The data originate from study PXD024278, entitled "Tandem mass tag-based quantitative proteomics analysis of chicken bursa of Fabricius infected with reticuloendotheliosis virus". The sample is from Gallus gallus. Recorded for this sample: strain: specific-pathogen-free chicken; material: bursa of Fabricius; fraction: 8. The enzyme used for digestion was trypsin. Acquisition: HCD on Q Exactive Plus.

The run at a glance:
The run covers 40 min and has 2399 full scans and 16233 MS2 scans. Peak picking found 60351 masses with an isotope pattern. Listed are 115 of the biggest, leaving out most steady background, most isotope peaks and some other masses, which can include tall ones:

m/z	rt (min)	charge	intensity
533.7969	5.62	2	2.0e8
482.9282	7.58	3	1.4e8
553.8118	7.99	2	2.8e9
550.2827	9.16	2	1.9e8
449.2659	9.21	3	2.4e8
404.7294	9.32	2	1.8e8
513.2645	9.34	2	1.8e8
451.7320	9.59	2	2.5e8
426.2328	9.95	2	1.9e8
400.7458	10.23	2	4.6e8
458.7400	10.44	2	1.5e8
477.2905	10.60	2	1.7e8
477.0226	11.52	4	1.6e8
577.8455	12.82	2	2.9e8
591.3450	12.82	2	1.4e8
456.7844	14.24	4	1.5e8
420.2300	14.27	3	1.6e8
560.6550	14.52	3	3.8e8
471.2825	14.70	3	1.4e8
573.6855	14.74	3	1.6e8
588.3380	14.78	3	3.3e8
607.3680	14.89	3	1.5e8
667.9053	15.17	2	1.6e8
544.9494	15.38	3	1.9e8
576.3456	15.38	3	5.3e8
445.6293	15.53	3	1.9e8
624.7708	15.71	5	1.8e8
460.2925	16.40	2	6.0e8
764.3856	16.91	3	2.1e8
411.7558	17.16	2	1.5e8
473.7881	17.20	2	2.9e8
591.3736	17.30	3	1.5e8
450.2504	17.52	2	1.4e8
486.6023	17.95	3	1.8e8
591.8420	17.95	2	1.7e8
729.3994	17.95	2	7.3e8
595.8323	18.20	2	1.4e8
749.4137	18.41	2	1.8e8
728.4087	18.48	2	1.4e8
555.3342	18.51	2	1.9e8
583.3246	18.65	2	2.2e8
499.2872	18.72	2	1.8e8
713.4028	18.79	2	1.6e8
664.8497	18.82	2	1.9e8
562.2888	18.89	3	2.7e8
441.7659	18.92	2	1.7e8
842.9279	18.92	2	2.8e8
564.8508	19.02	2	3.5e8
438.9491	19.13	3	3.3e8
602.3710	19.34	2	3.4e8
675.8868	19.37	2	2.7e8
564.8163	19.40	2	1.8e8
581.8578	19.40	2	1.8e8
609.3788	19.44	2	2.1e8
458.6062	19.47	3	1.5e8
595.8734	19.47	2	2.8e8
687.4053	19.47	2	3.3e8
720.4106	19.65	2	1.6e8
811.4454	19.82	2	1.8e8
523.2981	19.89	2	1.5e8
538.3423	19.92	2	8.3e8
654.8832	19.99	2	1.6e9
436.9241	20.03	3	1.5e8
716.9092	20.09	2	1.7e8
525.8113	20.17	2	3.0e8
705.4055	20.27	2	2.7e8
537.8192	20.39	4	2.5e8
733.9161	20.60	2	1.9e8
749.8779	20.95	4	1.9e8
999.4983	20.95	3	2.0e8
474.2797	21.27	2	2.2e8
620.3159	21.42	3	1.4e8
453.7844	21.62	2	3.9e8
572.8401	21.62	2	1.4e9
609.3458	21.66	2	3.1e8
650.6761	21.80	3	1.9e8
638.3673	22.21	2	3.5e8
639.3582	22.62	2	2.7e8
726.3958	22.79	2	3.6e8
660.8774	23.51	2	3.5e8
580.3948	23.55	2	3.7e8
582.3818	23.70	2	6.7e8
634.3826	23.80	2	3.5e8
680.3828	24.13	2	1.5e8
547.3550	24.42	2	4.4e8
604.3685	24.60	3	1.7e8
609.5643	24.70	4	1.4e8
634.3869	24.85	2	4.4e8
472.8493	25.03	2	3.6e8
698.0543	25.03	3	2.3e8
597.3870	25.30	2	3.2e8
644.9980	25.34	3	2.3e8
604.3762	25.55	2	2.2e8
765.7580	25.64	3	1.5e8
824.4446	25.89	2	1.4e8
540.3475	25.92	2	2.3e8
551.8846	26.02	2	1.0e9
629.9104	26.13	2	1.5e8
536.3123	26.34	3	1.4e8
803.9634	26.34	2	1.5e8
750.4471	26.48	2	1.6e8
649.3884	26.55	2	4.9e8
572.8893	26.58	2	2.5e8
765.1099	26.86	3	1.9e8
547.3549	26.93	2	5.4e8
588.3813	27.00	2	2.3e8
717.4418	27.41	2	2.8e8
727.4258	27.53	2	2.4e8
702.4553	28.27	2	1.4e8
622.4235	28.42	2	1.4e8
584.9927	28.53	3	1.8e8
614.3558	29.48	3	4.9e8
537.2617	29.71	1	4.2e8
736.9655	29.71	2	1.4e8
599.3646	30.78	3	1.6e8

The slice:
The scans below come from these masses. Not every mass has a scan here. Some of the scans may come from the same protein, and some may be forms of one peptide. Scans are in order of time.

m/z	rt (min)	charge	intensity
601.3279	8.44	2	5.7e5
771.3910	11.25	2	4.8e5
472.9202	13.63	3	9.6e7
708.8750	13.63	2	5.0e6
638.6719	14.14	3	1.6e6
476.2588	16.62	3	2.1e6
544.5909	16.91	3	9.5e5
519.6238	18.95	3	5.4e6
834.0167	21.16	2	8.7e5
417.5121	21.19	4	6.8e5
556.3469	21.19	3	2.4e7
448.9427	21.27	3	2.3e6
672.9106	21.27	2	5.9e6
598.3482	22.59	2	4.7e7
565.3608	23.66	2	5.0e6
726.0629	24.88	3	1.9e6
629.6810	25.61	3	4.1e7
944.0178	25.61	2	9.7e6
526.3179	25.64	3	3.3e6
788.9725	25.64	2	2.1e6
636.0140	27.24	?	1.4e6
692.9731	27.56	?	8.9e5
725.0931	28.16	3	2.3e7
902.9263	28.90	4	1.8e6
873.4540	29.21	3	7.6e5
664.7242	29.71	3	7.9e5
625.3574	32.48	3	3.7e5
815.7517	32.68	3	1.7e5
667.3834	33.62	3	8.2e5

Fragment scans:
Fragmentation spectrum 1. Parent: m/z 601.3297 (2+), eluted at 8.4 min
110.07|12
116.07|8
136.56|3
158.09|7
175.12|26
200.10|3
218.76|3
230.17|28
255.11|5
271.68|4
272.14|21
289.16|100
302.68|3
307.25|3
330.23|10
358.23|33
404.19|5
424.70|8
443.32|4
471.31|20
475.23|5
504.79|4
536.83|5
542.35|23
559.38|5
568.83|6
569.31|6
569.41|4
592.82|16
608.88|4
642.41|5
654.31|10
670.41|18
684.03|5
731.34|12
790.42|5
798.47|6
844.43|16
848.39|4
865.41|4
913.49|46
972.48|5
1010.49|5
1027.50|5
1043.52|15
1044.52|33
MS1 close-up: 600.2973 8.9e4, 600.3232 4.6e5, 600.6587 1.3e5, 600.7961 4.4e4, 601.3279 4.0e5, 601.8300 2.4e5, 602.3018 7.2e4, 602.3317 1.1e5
Peptide call: [TMT6plex]-QLAQQDNR (prob. 99%)
Peaks accounted for: 158.09 = y1-NH3, 175.12 = y1, 200.10 = int. AQ, 230.17 = whole tag, 272.14 = y2-NH3, 289.16 = y2, 330.23 = a1, 358.23 = b1, 404.19 = y3, 443.32 = a2, 471.31 = b2, 542.35 = b3, 592.82 = precursor-NH3²⁺, 670.41 = b4, 731.34 = y6, 798.47 = b5, 844.43 = y7, 913.49 = b6

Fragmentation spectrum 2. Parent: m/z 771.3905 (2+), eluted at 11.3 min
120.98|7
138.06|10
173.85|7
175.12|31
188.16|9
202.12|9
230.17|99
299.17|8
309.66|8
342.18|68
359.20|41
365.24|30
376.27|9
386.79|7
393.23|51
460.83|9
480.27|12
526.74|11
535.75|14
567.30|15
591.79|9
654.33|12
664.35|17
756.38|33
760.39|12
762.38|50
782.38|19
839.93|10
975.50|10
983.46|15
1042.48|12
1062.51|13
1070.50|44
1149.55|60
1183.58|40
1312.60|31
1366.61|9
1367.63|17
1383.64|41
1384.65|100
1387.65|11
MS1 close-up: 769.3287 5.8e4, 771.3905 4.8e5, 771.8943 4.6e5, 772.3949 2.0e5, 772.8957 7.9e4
Peptide call: [TMT6plex]-YSSSQSNSLPSR (prob. 99%)
Peaks accounted for: 175.12 = y1, 230.17 = whole tag, 342.18 = y3-NH3, 359.20 = y3, 365.24 = a1, 393.23 = b1, 480.27 = b2, 567.30 = b3, 654.33 = b4, 760.39 = y7, 762.38 = precursor-H2O²⁺, 782.38 = b5, 975.50 = y9, 983.46 = b7, 1062.51 = y10, 1070.50 = b8, 1149.55 = y11, 1183.58 = b9

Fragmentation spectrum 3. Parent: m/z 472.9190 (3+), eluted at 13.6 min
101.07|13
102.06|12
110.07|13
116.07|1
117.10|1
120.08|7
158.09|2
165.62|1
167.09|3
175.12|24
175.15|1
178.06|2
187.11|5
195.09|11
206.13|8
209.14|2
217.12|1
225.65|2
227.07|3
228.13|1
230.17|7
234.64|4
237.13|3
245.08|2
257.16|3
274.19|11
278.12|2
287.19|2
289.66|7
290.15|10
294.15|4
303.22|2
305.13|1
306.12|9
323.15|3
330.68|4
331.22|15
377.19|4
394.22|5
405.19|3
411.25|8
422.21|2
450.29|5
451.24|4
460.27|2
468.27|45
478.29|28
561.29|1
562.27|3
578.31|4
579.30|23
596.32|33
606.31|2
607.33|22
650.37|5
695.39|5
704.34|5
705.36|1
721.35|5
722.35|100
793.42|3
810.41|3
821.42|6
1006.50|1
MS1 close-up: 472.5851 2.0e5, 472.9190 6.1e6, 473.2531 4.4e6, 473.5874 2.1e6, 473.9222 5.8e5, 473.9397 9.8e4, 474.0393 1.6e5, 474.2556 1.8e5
Peptide call: [TMT6plex]-TFEDVQGHVR (prob. 99%)
Peaks accounted for: 101.07 = imm. Q, 102.06 = imm. E, 110.07 = imm. H, 120.08 = imm. F, 158.09 = y1-NH3, 167.09 = int. GH-CO, 175.12 = y1, 195.09 = int. GH, 206.13 = y3²⁺, 209.14 = int. HV-CO, 227.07 = int. ED-H2O, 228.13 = int. VQ, 230.17 = whole tag, 234.64 = y4²⁺, 237.13 = int. HV, 245.08 = int. ED, 257.16 = y2-NH3, 274.19 = y2, 290.15 = y5-NH3²⁺, 294.15 = int. GHV, 303.22 = a1, 323.15 = int. QGH, 331.22 = b1, 394.22 = y3-NH3, 411.25 = y3, 422.21 = int. VQGH, 450.29 = a2, 451.24 = y4-NH3, 460.27 = b2-H2O, 468.27 = y4, 478.29 = b2, 579.30 = y5-NH3, 596.32 = y5, 607.33 = b3, 695.39 = y6, 704.34 = b4-H2O, 722.35 = b4, 810.41 = y7, 821.42 = b5, 1006.50 = b7

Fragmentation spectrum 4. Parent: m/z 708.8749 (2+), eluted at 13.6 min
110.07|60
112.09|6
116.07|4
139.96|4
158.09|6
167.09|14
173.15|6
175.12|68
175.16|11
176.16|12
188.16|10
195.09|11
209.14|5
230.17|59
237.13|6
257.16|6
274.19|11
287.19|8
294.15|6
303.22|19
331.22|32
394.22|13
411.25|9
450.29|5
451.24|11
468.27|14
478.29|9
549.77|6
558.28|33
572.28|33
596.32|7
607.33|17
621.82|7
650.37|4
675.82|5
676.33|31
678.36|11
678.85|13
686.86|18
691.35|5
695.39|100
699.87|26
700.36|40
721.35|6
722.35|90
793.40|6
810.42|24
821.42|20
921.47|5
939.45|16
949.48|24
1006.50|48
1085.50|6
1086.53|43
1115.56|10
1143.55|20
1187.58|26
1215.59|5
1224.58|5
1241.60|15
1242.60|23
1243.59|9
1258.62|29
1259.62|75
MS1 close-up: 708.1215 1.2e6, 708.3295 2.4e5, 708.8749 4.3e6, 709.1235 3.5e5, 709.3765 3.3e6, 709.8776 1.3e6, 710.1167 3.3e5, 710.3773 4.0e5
The same neutral mass as scan 3, at another charge and at about the same time. The peaks in common include that scan's b7, y1, y2, y3, y4, y5, y6 and y7.
Peptide call: [TMT6plex]-TFEDVQGHVR (prob. 99%)
Peaks accounted for: 110.07 = imm. H, 112.09 = imm. R-NH3, 158.09 = y1-NH3, 167.09 = int. GH-CO, 175.12 = y1, 195.09 = int. GH, 209.14 = int. HV-CO, 230.17 = whole tag, 237.13 = int. HV, 257.16 = y2-NH3, 274.19 = y2, 294.15 = int. GHV, 303.22 = a1, 331.22 = b1, 394.22 = y3-NH3, 411.25 = y3, 450.29 = a2, 451.24 = y4-NH3, 468.27 = y4, 478.29 = b2, 572.28 = b8²⁺, 596.32 = y5, 607.33 = b3, 621.82 = b9²⁺, 678.36 = y6-NH3, 695.39 = y6, 699.87 = precursor-H2O²⁺, 700.36 = precursor-NH3²⁺, 722.35 = b4, 793.40 = y7-NH3, 810.42 = y7, 821.42 = b5, 939.45 = y8, 949.48 = b6, 1006.50 = b7, 1086.53 = y9, 1115.56 = a8, 1143.55 = b8

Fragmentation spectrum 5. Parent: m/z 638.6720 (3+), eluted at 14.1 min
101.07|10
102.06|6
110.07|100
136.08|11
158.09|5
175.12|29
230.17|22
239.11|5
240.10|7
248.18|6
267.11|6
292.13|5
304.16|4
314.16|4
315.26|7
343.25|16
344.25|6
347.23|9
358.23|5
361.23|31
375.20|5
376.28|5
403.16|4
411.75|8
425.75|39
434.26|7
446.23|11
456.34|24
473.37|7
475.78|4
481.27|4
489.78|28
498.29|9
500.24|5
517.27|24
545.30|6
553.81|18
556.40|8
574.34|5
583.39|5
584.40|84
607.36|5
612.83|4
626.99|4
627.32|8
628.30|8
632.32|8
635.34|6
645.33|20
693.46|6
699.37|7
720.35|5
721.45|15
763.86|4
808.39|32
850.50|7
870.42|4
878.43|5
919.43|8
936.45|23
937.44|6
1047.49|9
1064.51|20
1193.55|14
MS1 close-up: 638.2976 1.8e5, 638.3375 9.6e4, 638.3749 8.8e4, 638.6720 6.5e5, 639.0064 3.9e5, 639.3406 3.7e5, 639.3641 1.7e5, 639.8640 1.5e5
Peptide call: [TMT6plex]-ILQHEQQYQAAAER (prob. 99%)
Peaks accounted for: 101.07 = imm. Q, 102.06 = imm. E, 110.07 = imm. H, 136.08 = imm. Y, 158.09 = y1-NH3, 175.12 = y1, 230.17 = whole tag, 239.11 = int. HE-CO, 267.11 = int. HE, 292.13 = int. QY, 304.16 = y2, 314.16 = y6-H2O²⁺, 315.26 = a1, 343.25 = b1, 361.23 = b4²⁺, 375.20 = y3, 425.75 = b5²⁺, 446.23 = y4, 456.34 = b2, 481.27 = b6-NH3²⁺, 489.78 = b6²⁺, 500.24 = y5-NH3, 517.27 = y5, 545.30 = b7-NH3²⁺, 553.81 = b7²⁺, 556.40 = a3, 584.40 = b3, 627.32 = y6-H2O, 628.30 = y6-NH3, 635.34 = b8²⁺, 645.33 = y6, 693.46 = a4, 699.37 = b9²⁺, 721.45 = b4, 808.39 = y7, 850.50 = b5, 919.43 = y8-NH3, 936.45 = y8, 1064.51 = y9, 1193.55 = y10

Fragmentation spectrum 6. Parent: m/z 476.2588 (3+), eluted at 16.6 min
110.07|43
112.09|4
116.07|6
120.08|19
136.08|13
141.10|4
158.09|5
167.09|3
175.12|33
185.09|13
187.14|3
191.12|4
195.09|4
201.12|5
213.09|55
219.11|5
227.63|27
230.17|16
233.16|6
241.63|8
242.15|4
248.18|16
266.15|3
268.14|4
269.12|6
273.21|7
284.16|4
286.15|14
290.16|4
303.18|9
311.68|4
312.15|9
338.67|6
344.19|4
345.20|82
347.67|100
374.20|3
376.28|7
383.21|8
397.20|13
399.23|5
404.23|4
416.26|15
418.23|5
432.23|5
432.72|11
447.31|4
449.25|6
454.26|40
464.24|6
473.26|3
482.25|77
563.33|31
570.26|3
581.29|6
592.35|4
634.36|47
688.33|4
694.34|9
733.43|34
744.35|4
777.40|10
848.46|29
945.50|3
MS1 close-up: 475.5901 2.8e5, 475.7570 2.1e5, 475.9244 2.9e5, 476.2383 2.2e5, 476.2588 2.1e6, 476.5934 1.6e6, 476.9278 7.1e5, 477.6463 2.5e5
Peptide call: [TMT6plex]-DHPDVAFIQR (prob. 99%)
Peaks accounted for: 110.07 = imm. H, 112.09 = imm. R-NH3, 120.08 = imm. F, 158.09 = y1-NH3, 175.12 = y1, 185.09 = int. PD-CO, 191.12 = int. AF-CO, 213.09 = int. PD, 219.11 = int. AF, 230.17 = whole tag, 241.63 = b2²⁺, 242.15 = int. IQ, 286.15 = y2-NH3, 290.16 = b3²⁺, 303.18 = y2, 338.67 = b4-H2O²⁺, 345.20 = b1, 347.67 = b4²⁺, 397.20 = b5²⁺, 399.23 = y3-NH3, 416.26 = y3, 432.72 = b6²⁺, 454.26 = a2, 464.24 = b2-H2O, 473.26 = y8²⁺, 482.25 = b2, 563.33 = y4, 634.36 = y5, 694.34 = b4, 733.43 = y6, 848.46 = y7, 945.50 = y8

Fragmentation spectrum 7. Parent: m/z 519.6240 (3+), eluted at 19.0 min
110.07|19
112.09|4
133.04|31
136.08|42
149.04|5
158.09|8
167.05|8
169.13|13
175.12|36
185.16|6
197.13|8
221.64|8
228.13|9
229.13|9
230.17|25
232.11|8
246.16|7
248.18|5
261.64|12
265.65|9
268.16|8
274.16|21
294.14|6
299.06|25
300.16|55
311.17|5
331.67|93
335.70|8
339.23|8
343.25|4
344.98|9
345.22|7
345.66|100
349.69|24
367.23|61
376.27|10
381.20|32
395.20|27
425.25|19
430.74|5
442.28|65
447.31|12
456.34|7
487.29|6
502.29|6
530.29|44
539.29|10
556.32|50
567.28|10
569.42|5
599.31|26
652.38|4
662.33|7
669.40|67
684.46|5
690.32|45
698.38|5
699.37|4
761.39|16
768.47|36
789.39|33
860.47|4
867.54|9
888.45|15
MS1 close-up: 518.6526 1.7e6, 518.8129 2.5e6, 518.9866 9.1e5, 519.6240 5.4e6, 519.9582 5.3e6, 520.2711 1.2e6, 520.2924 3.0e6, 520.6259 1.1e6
Peptide call: [TMT6plex]-HYC[Carbamidomethyl]VVLNPVAR (prob. 99%)
Peaks accounted for: 110.07 = imm. H, 112.09 = imm. R-NH3, 133.04 = imm. C(cam), 136.08 = imm. Y, 158.09 = y1-NH3, 169.13 = int. PV-CO, 175.12 = y1, 197.13 = int. PV, 221.64 = y4²⁺, 228.13 = int. LN, 229.13 = y2-NH3, 230.17 = whole tag, 246.16 = y2, 265.65 = b2²⁺, 268.16 = int. PVA, 311.17 = int. NPV, 339.23 = a1, 345.22 = y3, 345.66 = b3²⁺, 367.23 = b1, 395.20 = b4²⁺, 425.25 = y4-NH3, 442.28 = y4, 502.29 = a2, 530.29 = b2, 539.29 = y5-NH3, 556.32 = y5, 652.38 = y6-NH3, 662.33 = a3, 669.40 = y6, 690.32 = b3, 761.39 = a4, 768.47 = y7, 789.39 = b4, 860.47 = a5, 867.54 = y8, 888.45 = b5

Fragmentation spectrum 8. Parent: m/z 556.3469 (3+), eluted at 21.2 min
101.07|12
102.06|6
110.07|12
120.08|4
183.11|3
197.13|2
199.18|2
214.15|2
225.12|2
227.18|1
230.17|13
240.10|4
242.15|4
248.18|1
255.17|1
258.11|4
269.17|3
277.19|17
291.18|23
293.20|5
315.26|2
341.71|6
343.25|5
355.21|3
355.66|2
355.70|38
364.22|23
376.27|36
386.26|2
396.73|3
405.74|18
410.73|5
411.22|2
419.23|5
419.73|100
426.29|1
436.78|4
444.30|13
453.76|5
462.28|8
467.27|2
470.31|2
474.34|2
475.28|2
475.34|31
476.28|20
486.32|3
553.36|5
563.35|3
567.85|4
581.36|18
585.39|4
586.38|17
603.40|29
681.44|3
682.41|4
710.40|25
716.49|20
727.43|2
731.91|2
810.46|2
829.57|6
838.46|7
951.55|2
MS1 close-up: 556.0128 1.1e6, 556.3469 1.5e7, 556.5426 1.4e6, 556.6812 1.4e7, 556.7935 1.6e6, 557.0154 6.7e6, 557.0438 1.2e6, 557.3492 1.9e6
Peptide call: [TMT6plex]-LTHEQLLQVK[TMT6plex] (prob. 99%)
Peaks accounted for: 101.07 = imm. Q, 102.06 = imm. E, 110.07 = imm. H, 199.18 = int. LL-CO, 214.15 = int. QL-CO, 227.18 = int. LL, 230.17 = whole tag, 240.10 = int. EQ-H2O, 242.15 = int. QL, 258.11 = int. EQ, 291.18 = b3²⁺, 315.26 = a1, 343.25 = b1, 355.70 = b4²⁺, 376.27 = y1, 410.73 = b5-H2O²⁺, 411.22 = b5-NH3²⁺, 419.73 = b5²⁺, 426.29 = b2-H2O, 444.30 = b2, 467.27 = b6-H2O²⁺, 475.34 = y2, 476.28 = b6²⁺, 553.36 = a3, 563.35 = b3-H2O, 581.36 = b3, 585.39 = y3-H2O, 586.38 = y3-NH3, 603.40 = y3, 682.41 = a4, 710.40 = b4, 716.49 = y4, 810.46 = a5, 829.57 = y5, 838.46 = b5, 951.55 = b6

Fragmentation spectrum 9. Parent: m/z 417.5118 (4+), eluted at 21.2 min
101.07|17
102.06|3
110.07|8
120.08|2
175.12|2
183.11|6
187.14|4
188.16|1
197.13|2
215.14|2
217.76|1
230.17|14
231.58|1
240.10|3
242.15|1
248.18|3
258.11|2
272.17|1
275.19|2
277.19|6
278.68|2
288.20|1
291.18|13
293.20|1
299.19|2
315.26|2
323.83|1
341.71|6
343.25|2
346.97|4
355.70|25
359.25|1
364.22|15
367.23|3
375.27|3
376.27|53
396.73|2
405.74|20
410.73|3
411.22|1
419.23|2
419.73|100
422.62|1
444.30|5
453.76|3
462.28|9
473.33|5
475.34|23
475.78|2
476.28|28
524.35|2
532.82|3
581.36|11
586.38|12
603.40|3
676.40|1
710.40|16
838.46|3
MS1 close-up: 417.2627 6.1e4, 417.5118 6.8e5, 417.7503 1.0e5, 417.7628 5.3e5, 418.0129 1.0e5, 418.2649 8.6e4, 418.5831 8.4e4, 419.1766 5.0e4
The same neutral mass as scan 8, in a different charge state and at about the same time. Recurring here: scan 8's b4, b4²⁺, b5, b5²⁺, b6²⁺, y1, y2 and y3.
Peptide call: [TMT6plex]-LTHEQLLQVK[TMT6plex] (prob. 99%)
Peaks accounted for: 101.07 = imm. Q, 102.06 = imm. E, 110.07 = imm. H, 230.17 = whole tag, 240.10 = int. EQ-H2O, 258.11 = int. EQ, 291.18 = b3²⁺, 315.26 = a1, 343.25 = b1, 355.70 = b4²⁺, 376.27 = y1, 410.73 = b5-H2O²⁺, 411.22 = b5-NH3²⁺, 419.73 = b5²⁺, 444.30 = b2, 475.34 = y2, 476.28 = b6²⁺, 532.82 = b7²⁺, 581.36 = b3, 586.38 = y3-NH3, 603.40 = y3, 710.40 = b4, 838.46 = b5

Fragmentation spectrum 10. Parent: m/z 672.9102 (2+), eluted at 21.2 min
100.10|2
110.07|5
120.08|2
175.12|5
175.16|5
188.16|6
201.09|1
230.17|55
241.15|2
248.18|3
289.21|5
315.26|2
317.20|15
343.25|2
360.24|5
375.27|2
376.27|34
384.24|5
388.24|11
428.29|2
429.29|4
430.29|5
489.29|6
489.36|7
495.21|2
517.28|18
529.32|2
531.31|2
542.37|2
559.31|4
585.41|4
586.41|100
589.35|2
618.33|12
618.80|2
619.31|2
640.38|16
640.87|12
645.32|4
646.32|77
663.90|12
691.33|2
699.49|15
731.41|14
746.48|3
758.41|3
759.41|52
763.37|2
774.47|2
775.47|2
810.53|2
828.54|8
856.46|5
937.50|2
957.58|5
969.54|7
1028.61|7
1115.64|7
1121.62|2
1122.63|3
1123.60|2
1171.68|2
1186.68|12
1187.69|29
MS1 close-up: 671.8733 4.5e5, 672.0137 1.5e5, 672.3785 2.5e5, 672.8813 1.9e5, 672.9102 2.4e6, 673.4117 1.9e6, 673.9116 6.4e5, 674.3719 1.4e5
Peptide call: [TMT6plex]-SAEEIPLK[TMT6plex] (prob. 99%)
Peaks accounted for: 201.09 = int. AE, 230.17 = whole tag, 289.21 = a1, 317.20 = b1, 360.24 = a2, 376.27 = y1, 388.24 = b2, 489.29 = a3, 489.36 = y2, 517.28 = b3, 586.41 = y3, 618.33 = a4, 646.32 = b4, 663.90 = precursor-H2O²⁺, 699.49 = y4, 731.41 = a5, 759.41 = b5, 810.53 = y5-H2O, 828.54 = y5, 856.46 = b6, 957.58 = y6, 969.54 = b7

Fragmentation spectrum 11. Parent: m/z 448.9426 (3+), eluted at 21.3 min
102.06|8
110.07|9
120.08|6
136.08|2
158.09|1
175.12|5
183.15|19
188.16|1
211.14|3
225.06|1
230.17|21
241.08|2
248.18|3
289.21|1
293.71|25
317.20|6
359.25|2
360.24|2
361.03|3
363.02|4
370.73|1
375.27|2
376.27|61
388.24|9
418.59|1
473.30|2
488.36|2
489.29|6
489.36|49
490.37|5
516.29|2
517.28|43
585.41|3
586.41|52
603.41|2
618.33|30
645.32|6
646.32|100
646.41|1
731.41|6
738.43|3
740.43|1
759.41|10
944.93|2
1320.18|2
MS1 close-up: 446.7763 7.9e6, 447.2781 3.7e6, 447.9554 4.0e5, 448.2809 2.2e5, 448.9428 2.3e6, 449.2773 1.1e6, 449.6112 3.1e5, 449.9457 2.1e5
Same neutral mass as scan 10, at another charge and at about the same time. Shared peaks include scan 10's b1, b2, b3, b4, b5, y1, y2 and y3.
Peptide call: [TMT6plex]-SAEEIPLK[TMT6plex] (prob. 99%)
Peaks accounted for: 102.06 = imm. E, 183.15 = int. IP-CO, 211.14 = int. IP, 230.17 = whole tag, 289.21 = a1, 293.71 = y3²⁺, 317.20 = b1, 359.25 = y1-NH3, 360.24 = a2, 376.27 = y1, 388.24 = b2, 489.29 = a3, 489.36 = y2, 517.28 = b3, 586.41 = y3, 618.33 = a4, 646.32 = b4, 731.41 = a5, 759.41 = b5

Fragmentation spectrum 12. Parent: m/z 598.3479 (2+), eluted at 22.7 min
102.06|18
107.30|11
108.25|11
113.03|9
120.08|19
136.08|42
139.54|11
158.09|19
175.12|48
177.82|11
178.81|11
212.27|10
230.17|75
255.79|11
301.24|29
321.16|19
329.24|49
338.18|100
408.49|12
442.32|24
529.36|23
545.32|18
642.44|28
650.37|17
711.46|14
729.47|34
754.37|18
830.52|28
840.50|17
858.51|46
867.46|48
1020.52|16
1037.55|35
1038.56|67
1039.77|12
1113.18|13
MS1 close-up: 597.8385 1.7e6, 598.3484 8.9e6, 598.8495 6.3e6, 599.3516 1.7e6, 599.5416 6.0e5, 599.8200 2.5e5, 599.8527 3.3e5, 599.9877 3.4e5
Peptide call: [TMT6plex]-VISLSEYR (prob. 99%)
Peaks accounted for: 102.06 = imm. E, 136.08 = imm. Y, 158.09 = y1-NH3, 175.12 = y1, 230.17 = whole tag, 301.24 = a1, 321.16 = y2-NH3, 329.24 = b1, 338.18 = y2, 442.32 = b2, 529.36 = b3, 642.44 = b4, 711.46 = b5-H2O, 729.47 = b5, 754.37 = y6, 840.50 = b6-H2O, 858.51 = b6, 867.46 = y7

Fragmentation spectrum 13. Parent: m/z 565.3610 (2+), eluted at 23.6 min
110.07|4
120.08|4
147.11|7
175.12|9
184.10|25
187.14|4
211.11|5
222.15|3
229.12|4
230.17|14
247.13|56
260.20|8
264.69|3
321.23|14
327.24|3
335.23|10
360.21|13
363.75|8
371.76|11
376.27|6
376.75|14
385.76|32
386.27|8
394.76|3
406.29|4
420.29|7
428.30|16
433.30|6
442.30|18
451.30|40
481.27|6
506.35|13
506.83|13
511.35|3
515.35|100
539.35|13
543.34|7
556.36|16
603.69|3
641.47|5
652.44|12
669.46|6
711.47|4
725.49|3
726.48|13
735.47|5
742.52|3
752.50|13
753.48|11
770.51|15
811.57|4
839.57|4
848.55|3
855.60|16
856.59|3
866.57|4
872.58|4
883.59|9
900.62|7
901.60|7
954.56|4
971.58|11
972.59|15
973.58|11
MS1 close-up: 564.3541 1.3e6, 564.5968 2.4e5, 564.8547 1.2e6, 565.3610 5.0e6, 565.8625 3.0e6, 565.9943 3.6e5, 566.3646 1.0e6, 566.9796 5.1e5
Peptide call: not identified

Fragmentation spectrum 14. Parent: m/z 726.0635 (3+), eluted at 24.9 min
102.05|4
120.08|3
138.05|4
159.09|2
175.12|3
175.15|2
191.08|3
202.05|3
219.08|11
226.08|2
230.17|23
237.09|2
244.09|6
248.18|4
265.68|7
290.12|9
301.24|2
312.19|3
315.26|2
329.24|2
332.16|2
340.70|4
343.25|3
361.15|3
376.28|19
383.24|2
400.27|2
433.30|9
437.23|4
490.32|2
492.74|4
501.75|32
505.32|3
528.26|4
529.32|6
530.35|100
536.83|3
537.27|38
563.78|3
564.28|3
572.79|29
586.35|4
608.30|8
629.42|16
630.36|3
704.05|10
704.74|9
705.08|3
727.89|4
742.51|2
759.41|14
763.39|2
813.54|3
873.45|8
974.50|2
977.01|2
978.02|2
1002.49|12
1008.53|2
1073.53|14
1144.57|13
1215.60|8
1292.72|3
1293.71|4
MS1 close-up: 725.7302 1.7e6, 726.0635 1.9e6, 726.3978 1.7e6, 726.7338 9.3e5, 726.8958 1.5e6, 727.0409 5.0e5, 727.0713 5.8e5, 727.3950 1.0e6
Peptide call: [TMT6plex]-GLETENEAAAM[Oxidation]ALVPGK[TMT6plex] at M+1 (prob. 99%)
Peaks accounted for: 102.05 = imm. E, 191.08 = int. AM[Oxidation]-CO, 219.08 = int. AM[Oxidation], 226.08 = int. EN-H2O, 230.17 = whole tag, 244.09 = int. EN, 265.68 = y3²⁺, 290.12 = int. AAM[Oxidation], 332.16 = int. M[Oxidation]AL, 361.15 = int. AAAM[Oxidation], 376.28 = y1, 400.27 = b2, 433.30 = y2, 529.32 = b3, 530.35 = y3, 629.42 = y4, 630.36 = b4, 742.51 = y5, 759.41 = b5, 813.54 = y6, 873.45 = b6, 974.50 = a7, 1002.49 = b7, 1073.53 = b8, 1144.57 = b9, 1215.60 = b10

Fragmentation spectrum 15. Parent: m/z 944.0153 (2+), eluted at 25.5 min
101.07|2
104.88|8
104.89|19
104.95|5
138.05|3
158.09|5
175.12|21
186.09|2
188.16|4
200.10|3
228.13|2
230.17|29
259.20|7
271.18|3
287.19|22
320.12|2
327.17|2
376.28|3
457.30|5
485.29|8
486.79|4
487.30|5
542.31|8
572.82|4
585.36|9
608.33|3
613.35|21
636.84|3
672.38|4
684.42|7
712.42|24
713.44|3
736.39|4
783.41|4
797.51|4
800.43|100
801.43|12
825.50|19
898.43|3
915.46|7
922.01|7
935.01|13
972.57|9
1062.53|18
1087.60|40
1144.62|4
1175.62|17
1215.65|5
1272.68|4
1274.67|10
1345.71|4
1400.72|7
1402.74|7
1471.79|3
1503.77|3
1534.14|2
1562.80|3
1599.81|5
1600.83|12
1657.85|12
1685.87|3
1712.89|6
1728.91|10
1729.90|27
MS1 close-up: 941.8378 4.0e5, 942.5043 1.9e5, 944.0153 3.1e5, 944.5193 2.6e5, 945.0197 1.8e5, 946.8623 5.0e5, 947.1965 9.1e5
Peptide call: [TMT6plex]-GPTGAVLFDGAGQAQLR (prob. 99%)
Peaks accounted for: 101.07 = imm. Q, 158.09 = y1-NH3, 175.12 = y1, 186.09 = int. GQ, 200.10 = int. QA, 228.13 = int. GAV, 230.17 = whole tag, 259.20 = a1, 271.18 = y2-NH3, 287.19 = b1, 320.12 = int. FDG, 327.17 = int. PTGA, 457.30 = a3, 485.29 = b3, 487.30 = y4, 542.31 = b4, 585.36 = a5, 613.35 = b5, 672.38 = y6, 684.42 = a6, 712.42 = b6, 783.41 = y8-NH3, 797.51 = a7, 800.43 = y8, 825.50 = b7, 898.43 = y9-NH3, 915.46 = y9, 935.01 = precursor-H2O²⁺, 972.57 = b8, 1062.53 = y10, 1087.60 = b9, 1144.62 = b10, 1175.62 = y11, 1215.65 = b11, 1272.68 = b12, 1274.67 = y12, 1345.71 = y13, 1400.72 = b13, 1402.74 = y14, 1471.79 = b14, 1503.77 = y15, 1599.81 = b15, 1600.83 = y16, 1712.89 = b16

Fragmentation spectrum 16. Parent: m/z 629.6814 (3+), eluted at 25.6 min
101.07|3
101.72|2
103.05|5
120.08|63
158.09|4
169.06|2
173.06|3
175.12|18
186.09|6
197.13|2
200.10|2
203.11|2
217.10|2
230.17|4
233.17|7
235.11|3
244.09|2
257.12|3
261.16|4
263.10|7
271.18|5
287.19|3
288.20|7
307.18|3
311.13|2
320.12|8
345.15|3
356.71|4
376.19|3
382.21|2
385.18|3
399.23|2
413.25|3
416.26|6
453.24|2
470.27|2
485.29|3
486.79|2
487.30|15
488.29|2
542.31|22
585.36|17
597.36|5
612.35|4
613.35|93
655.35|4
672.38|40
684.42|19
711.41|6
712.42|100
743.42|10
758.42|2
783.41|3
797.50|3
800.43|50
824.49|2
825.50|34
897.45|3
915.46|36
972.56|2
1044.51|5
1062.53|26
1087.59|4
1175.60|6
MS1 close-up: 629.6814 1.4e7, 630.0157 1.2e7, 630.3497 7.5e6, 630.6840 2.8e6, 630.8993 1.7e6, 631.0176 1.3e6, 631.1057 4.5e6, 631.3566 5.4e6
The same neutral mass as scan 15, in a different charge state and at about the same time. The peaks in common include scan 15's b8, b9, y1, y4, y6, y8, y9 and y10.
Peptide call: [TMT6plex]-GPTGAVLFDGAGQAQLR (prob. 99%)
Peaks accounted for: 101.07 = imm. Q, 120.08 = imm. F, 158.09 = y1-NH3, 173.06 = int. DG, 175.12 = y1, 186.09 = int. GQ, 200.10 = int. QA, 230.17 = whole tag, 233.17 = int. LF-CO, 235.11 = int. FD-CO, 244.09 = int. DGA, 257.12 = int. AGQ, 261.16 = int. LF, 263.10 = int. FD, 271.18 = y2-NH3, 287.19 = b1, 288.20 = y2, 320.12 = int. FDG, 376.19 = int. LFD, 385.18 = int. GQAQ, 399.23 = y3-NH3, 416.26 = y3, 470.27 = y4-NH3, 485.29 = b3, 487.30 = y4, 542.31 = b4, 585.36 = a5, 613.35 = b5, 655.35 = y6-NH3, 672.38 = y6, 684.42 = a6, 712.42 = b6, 743.42 = y7, 783.41 = y8-NH3, 797.50 = a7, 800.43 = y8, 825.50 = b7, 897.45 = y9-H2O, 915.46 = y9, 972.56 = b8, 1062.53 = y10, 1087.59 = b9

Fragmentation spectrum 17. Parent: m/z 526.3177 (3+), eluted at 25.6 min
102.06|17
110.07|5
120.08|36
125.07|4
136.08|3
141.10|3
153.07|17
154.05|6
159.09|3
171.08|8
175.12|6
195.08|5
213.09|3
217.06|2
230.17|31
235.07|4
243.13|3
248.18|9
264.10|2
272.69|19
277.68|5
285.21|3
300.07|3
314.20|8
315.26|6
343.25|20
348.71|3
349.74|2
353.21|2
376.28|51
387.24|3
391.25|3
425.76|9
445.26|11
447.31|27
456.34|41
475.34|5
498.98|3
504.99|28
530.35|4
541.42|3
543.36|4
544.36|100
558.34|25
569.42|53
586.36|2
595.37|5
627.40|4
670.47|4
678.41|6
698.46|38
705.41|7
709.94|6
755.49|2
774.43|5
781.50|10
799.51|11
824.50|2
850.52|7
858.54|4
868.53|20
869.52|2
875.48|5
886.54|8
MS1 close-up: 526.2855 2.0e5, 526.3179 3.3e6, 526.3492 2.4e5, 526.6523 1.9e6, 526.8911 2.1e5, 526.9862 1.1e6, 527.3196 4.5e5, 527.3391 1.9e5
Peptide call: [TMT6plex]-LLLETSM[Oxidation]PAK[TMT6plex] (prob. 99%)
Peaks accounted for: 102.06 = imm. E, 217.06 = int. SM[Oxidation]-H2O, 230.17 = whole tag, 235.07 = int. SM[Oxidation], 243.13 = int. LE, 272.69 = y3²⁺, 315.26 = a1, 343.25 = b1, 376.28 = y1, 447.31 = y2, 456.34 = b2, 504.99 = precursor-CH4SO³⁺, 541.42 = a3, 544.36 = y3, 569.42 = b3, 627.40 = y4-CH4SO, 670.47 = a4, 698.46 = b4, 781.50 = b5-H2O, 799.51 = b5, 868.53 = b6-H2O, 886.54 = b6

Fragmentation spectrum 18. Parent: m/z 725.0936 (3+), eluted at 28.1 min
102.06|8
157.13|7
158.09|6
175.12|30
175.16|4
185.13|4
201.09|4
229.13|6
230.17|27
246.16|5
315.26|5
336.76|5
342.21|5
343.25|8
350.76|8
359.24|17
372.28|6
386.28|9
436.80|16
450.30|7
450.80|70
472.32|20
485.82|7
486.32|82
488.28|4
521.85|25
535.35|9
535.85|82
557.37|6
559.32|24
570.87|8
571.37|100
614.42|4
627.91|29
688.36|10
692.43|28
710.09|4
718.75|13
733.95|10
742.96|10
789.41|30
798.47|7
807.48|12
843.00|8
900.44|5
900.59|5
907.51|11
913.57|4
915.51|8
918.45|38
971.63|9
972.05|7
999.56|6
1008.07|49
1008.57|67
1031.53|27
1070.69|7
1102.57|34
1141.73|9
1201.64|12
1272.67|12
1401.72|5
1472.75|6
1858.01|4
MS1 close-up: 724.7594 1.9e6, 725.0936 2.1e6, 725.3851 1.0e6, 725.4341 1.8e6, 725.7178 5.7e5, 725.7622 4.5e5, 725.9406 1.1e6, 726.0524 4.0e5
Peptide call: [TMT6plex]-LK[TMT6plex]AEAVAIETEAELAR at M+1 (prob. 99%)
Peaks accounted for: 102.06 = imm. E, 157.13 = int. AI-CO, 158.09 = y1-NH3, 175.12 = y1, 185.13 = int. AI, 201.09 = int. AE, 229.13 = y2-NH3, 230.17 = whole tag, 246.16 = y2, 315.26 = a1, 342.21 = y3-NH3, 343.25 = b1, 350.76 = b2²⁺, 359.24 = y3, 386.28 = b3²⁺, 450.80 = b4²⁺, 486.32 = b5²⁺, 488.28 = y4, 535.85 = b6²⁺, 559.32 = y5, 571.37 = b7²⁺, 627.91 = b8²⁺, 688.36 = y6, 692.43 = b9²⁺, 718.75 = precursor-H2O³⁺, 733.95 = b10-H2O²⁺, 742.96 = b10²⁺, 789.41 = y7, 798.47 = b11-H2O²⁺, 807.48 = b11²⁺, 843.00 = b12²⁺, 900.44 = y8-H2O, 900.59 = b4, 907.51 = b13²⁺, 915.51 = y15²⁺, 918.45 = y8, 971.63 = b5, 1031.53 = y9, 1070.69 = b6, 1102.57 = y10, 1141.73 = b7, 1201.64 = y11, 1272.67 = y12, 1401.72 = y13, 1472.75 = y14

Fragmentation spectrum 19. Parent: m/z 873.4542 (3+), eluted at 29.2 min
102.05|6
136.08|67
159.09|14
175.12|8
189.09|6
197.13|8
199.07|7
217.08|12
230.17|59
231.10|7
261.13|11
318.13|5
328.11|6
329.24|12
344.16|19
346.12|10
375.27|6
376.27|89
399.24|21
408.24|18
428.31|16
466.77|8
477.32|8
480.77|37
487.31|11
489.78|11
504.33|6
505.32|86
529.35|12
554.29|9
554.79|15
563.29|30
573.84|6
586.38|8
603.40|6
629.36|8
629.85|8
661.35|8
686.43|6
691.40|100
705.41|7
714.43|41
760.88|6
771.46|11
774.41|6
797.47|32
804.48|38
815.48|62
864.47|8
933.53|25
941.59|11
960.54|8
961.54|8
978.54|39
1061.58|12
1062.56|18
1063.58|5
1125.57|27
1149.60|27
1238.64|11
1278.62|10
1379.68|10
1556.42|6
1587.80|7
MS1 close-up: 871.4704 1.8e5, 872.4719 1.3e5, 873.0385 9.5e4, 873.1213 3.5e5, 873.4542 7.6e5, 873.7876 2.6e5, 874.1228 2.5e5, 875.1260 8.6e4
Peptide call: [TMT6plex]-VVTGQTYM[Oxidation]LTESEELWEK[TMT6plex] at M+1 (prob. 99%)
Peaks accounted for: 102.05 = imm. E, 136.08 = imm. Y, 159.09 = imm. W, 189.09 = int. ES-CO, 199.07 = int. ES-H2O, 217.08 = int. ES, 230.17 = whole tag, 231.10 = int. TE, 261.13 = int. M[Oxidation]L, 318.13 = int. TES, 328.11 = int. ESE-H2O, 329.24 = b1, 346.12 = int. ESE, 376.27 = y1, 428.31 = b2, 487.31 = y2-H2O, 505.32 = y2, 529.35 = b3, 586.38 = b4, 691.40 = y3, 714.43 = b5, 797.47 = b6-H2O, 804.48 = y4, 815.48 = b6, 933.53 = y5, 960.54 = b7-H2O, 961.54 = b7-H2O iso1, 978.54 = b7, 1061.58 = b8-CH4SO, 1062.56 = y6, 1125.57 = b8, 1149.60 = y7, 1379.68 = y9

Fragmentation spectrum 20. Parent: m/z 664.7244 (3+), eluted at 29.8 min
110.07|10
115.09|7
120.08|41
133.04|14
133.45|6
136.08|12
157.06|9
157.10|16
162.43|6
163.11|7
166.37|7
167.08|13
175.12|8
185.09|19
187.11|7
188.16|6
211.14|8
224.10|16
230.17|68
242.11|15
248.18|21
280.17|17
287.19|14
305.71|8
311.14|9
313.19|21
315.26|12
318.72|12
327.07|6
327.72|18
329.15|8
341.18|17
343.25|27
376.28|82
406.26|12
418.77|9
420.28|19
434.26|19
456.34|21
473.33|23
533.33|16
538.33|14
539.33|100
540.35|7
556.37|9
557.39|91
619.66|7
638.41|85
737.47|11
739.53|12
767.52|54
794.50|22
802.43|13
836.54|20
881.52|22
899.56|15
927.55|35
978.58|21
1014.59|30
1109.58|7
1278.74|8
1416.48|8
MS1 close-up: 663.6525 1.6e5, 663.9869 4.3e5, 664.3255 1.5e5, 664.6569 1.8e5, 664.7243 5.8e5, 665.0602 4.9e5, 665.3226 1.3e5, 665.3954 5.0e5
Peptide call: [TMT6plex]-IITPLC[Carbamidomethyl]SPSGVVYK[TMT6plex] (prob. 99%)
Peaks accounted for: 133.04 = imm. C(cam), 136.08 = imm. Y, 157.10 = int. GV, 167.08 = int. SP-H2O, 185.09 = int. SP, 211.14 = int. PL, 224.10 = int. PSG-H2O, 230.17 = whole tag, 242.11 = int. PSG, 315.26 = a1, 341.18 = int. PSGV, 343.25 = b1, 376.28 = y1, 456.34 = b2, 539.33 = y2, 557.39 = b3, 638.41 = y3, 737.47 = y4, 739.53 = a5, 767.52 = b5, 794.50 = y5, 881.52 = y6, 899.56 = a6, 927.55 = b6, 978.58 = y7, 1014.59 = b7

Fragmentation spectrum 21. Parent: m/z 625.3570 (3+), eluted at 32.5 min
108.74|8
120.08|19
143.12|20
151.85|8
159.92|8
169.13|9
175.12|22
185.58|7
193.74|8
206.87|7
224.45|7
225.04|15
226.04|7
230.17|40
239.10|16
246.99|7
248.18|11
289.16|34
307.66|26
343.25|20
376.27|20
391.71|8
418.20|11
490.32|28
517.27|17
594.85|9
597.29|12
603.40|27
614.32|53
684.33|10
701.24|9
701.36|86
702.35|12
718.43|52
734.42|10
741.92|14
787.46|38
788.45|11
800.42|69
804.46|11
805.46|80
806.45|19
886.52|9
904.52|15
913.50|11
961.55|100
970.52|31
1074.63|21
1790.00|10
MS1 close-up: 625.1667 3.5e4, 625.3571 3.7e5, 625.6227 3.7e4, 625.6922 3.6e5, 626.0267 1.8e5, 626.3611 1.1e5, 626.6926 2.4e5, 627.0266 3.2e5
Peptide call: no reliable match

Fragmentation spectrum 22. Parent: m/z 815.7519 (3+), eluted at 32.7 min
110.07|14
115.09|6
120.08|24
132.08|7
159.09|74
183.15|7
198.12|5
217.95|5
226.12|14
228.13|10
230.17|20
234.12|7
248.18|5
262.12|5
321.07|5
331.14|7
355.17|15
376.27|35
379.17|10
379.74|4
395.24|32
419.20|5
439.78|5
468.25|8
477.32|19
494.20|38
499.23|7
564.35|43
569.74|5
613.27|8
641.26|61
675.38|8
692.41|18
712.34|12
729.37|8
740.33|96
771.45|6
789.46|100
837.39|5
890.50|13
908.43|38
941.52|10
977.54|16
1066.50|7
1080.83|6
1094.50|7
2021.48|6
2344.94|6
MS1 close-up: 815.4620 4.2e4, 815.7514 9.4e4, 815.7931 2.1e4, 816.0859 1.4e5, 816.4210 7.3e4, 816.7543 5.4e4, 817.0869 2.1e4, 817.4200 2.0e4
Peptide call: [Acetyl]-AQHDFVPAWLNFSTPQSTK[TMT6plex] (prob. 99%)
Peaks accounted for: 110.07 = imm. H, 120.08 = imm. F, 159.09 = imm. W, 198.12 = int. PQ-CO, 226.12 = int. PQ, 228.13 = int. LN, 230.17 = whole tag, 234.12 = int. NF-CO, 262.12 = int. NF, 355.17 = int. PAW, 376.27 = y1, 379.17 = b3, 395.24 = y5²⁺, 419.20 = b7²⁺, 477.32 = y2, 494.20 = b4, 499.23 = int. HDFV, 564.35 = y3, 613.27 = a5, 641.26 = b5, 675.38 = y4-NH3, 692.41 = y4, 712.34 = a6, 729.37 = int. PAWLNF, 740.33 = b6, 771.45 = y5-H2O, 789.46 = y5, 837.39 = b7, 890.50 = y6, 908.43 = b8, 977.54 = y7, 1066.50 = a9, 1094.50 = b9

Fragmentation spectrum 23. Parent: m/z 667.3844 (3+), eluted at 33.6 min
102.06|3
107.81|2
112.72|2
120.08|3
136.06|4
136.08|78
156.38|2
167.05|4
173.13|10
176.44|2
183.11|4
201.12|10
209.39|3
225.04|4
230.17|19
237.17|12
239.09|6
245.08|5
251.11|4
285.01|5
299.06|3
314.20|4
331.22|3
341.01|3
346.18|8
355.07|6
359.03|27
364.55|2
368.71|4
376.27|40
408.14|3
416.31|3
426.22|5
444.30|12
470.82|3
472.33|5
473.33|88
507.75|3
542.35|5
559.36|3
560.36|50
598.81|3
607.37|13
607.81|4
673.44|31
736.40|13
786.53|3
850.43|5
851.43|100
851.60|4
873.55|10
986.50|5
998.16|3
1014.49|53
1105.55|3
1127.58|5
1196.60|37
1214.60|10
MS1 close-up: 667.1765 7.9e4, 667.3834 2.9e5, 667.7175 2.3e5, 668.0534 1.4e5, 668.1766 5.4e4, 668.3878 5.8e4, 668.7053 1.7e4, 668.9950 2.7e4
Peptide call: [TMT6plex]-TIYEDYISILSPK[TMT6plex] (prob. 99%)
Peaks accounted for: 102.06 = imm. E, 136.08 = imm. Y, 173.13 = int. IS-CO, 183.11 = int. IS-H2O, 201.12 = int. IS, 230.17 = whole tag, 237.17 = y2²⁺, 245.08 = int. ED, 314.20 = int. ISI, 331.22 = b1, 376.27 = y1, 408.14 = int. YED, 416.31 = a2, 444.30 = b2, 473.33 = y2, 542.35 = y3-H2O, 560.36 = y3, 607.37 = b3, 673.44 = y4, 736.40 = b4, 786.53 = y5, 851.43 = b5, 873.55 = y6, 986.50 = a6, 1014.49 = b6, 1127.58 = b7, 1196.60 = b8-H2O, 1214.60 = b8

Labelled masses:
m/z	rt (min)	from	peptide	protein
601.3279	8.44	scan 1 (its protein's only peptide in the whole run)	[TMT6plex]-QLAQQDNR	RUFY3 (rests on one peptide)
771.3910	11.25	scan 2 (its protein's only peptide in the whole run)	[TMT6plex]-YSSSQSNSLPSR	SCARF2 (rests on one peptide)
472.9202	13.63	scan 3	[TMT6plex]-TFEDVQGHVR	MVP
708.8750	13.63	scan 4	[TMT6plex]-TFEDVQGHVR	MVP
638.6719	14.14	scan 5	[TMT6plex]-ILQHEQQYQAAAER	ZNFX1
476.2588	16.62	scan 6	[TMT6plex]-DHPDVAFIQR	ZNFX1
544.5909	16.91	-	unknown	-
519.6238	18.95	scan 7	[TMT6plex]-HYC[Carbamidomethyl]VVLNPVAR	MVP
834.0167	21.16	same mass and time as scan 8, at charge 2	[TMT6plex]-LTHEQLLQVK[TMT6plex]	HK1
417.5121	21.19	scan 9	[TMT6plex]-LTHEQLLQVK[TMT6plex]	HK1
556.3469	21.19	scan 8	[TMT6plex]-LTHEQLLQVK[TMT6plex]	HK1
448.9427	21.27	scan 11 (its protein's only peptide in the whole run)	[TMT6plex]-SAEEIPLK[TMT6plex]	IGF2BP2 (rests on one peptide)
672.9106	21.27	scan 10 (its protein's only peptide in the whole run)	[TMT6plex]-SAEEIPLK[TMT6plex]	IGF2BP2 (rests on one peptide)
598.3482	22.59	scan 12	[TMT6plex]-VISLSEYR	Nucleolar protein 56 (Q5ZMD0)
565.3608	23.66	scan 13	unknown	-
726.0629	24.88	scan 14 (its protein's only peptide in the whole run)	[TMT6plex]-GLETENEAAAM[Oxidation]ALVPGK[TMT6plex] at M+1	PSPC1 (rests on one peptide)
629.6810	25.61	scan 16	[TMT6plex]-GPTGAVLFDGAGQAQLR	MVP
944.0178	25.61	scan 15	[TMT6plex]-GPTGAVLFDGAGQAQLR	MVP
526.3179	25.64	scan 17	[TMT6plex]-LLLETSM[Oxidation]PAK[TMT6plex]	Nucleolar protein 56 (Q5ZMD0)
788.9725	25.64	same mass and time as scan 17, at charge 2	[TMT6plex]-LLLETSM[Oxidation]PAK[TMT6plex]	Nucleolar protein 56 (Q5ZMD0)
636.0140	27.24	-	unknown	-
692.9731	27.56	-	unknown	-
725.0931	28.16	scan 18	[TMT6plex]-LK[TMT6plex]AEAVAIETEAELAR at M+1	MVP
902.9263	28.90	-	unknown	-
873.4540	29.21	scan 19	[TMT6plex]-VVTGQTYM[Oxidation]LTESEELWEK[TMT6plex] at M+1	MVP
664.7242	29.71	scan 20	[TMT6plex]-IITPLC[Carbamidomethyl]SPSGVVYK[TMT6plex]	ZNFX1
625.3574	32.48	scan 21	unknown	-
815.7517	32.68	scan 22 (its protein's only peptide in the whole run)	[Acetyl]-AQHDFVPAWLNFSTPQSTK[TMT6plex]	GPBP1L1 (rests on one peptide)
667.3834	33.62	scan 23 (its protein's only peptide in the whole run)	[TMT6plex]-TIYEDYISILSPK[TMT6plex]	RGS19 (rests on one peptide)

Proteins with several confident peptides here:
- Scans 3, 4, 7, 15, 16, 18 and 19: 5 peptides of Major vault protein (MVP, Q5ZMI4). These scans cover residues 55-82, 232-241, 399-416 and 735-750 of its 849 residues.
- Scans 5, 6 and 20: 3 peptides of Zinc finger NFX1-type containing 1 (ZNFX1, A0A8V1A0C1). These scans cover residues 19-28, 531-544 and 1062-1075 of its 1844 residues.
- Scans 12 and 17: 2 peptides of Nucleolar protein 56 (RCJMB04_2i9, Q5ZMD0). These scans cover residues 78-87 and 271-278 of its 535 residues.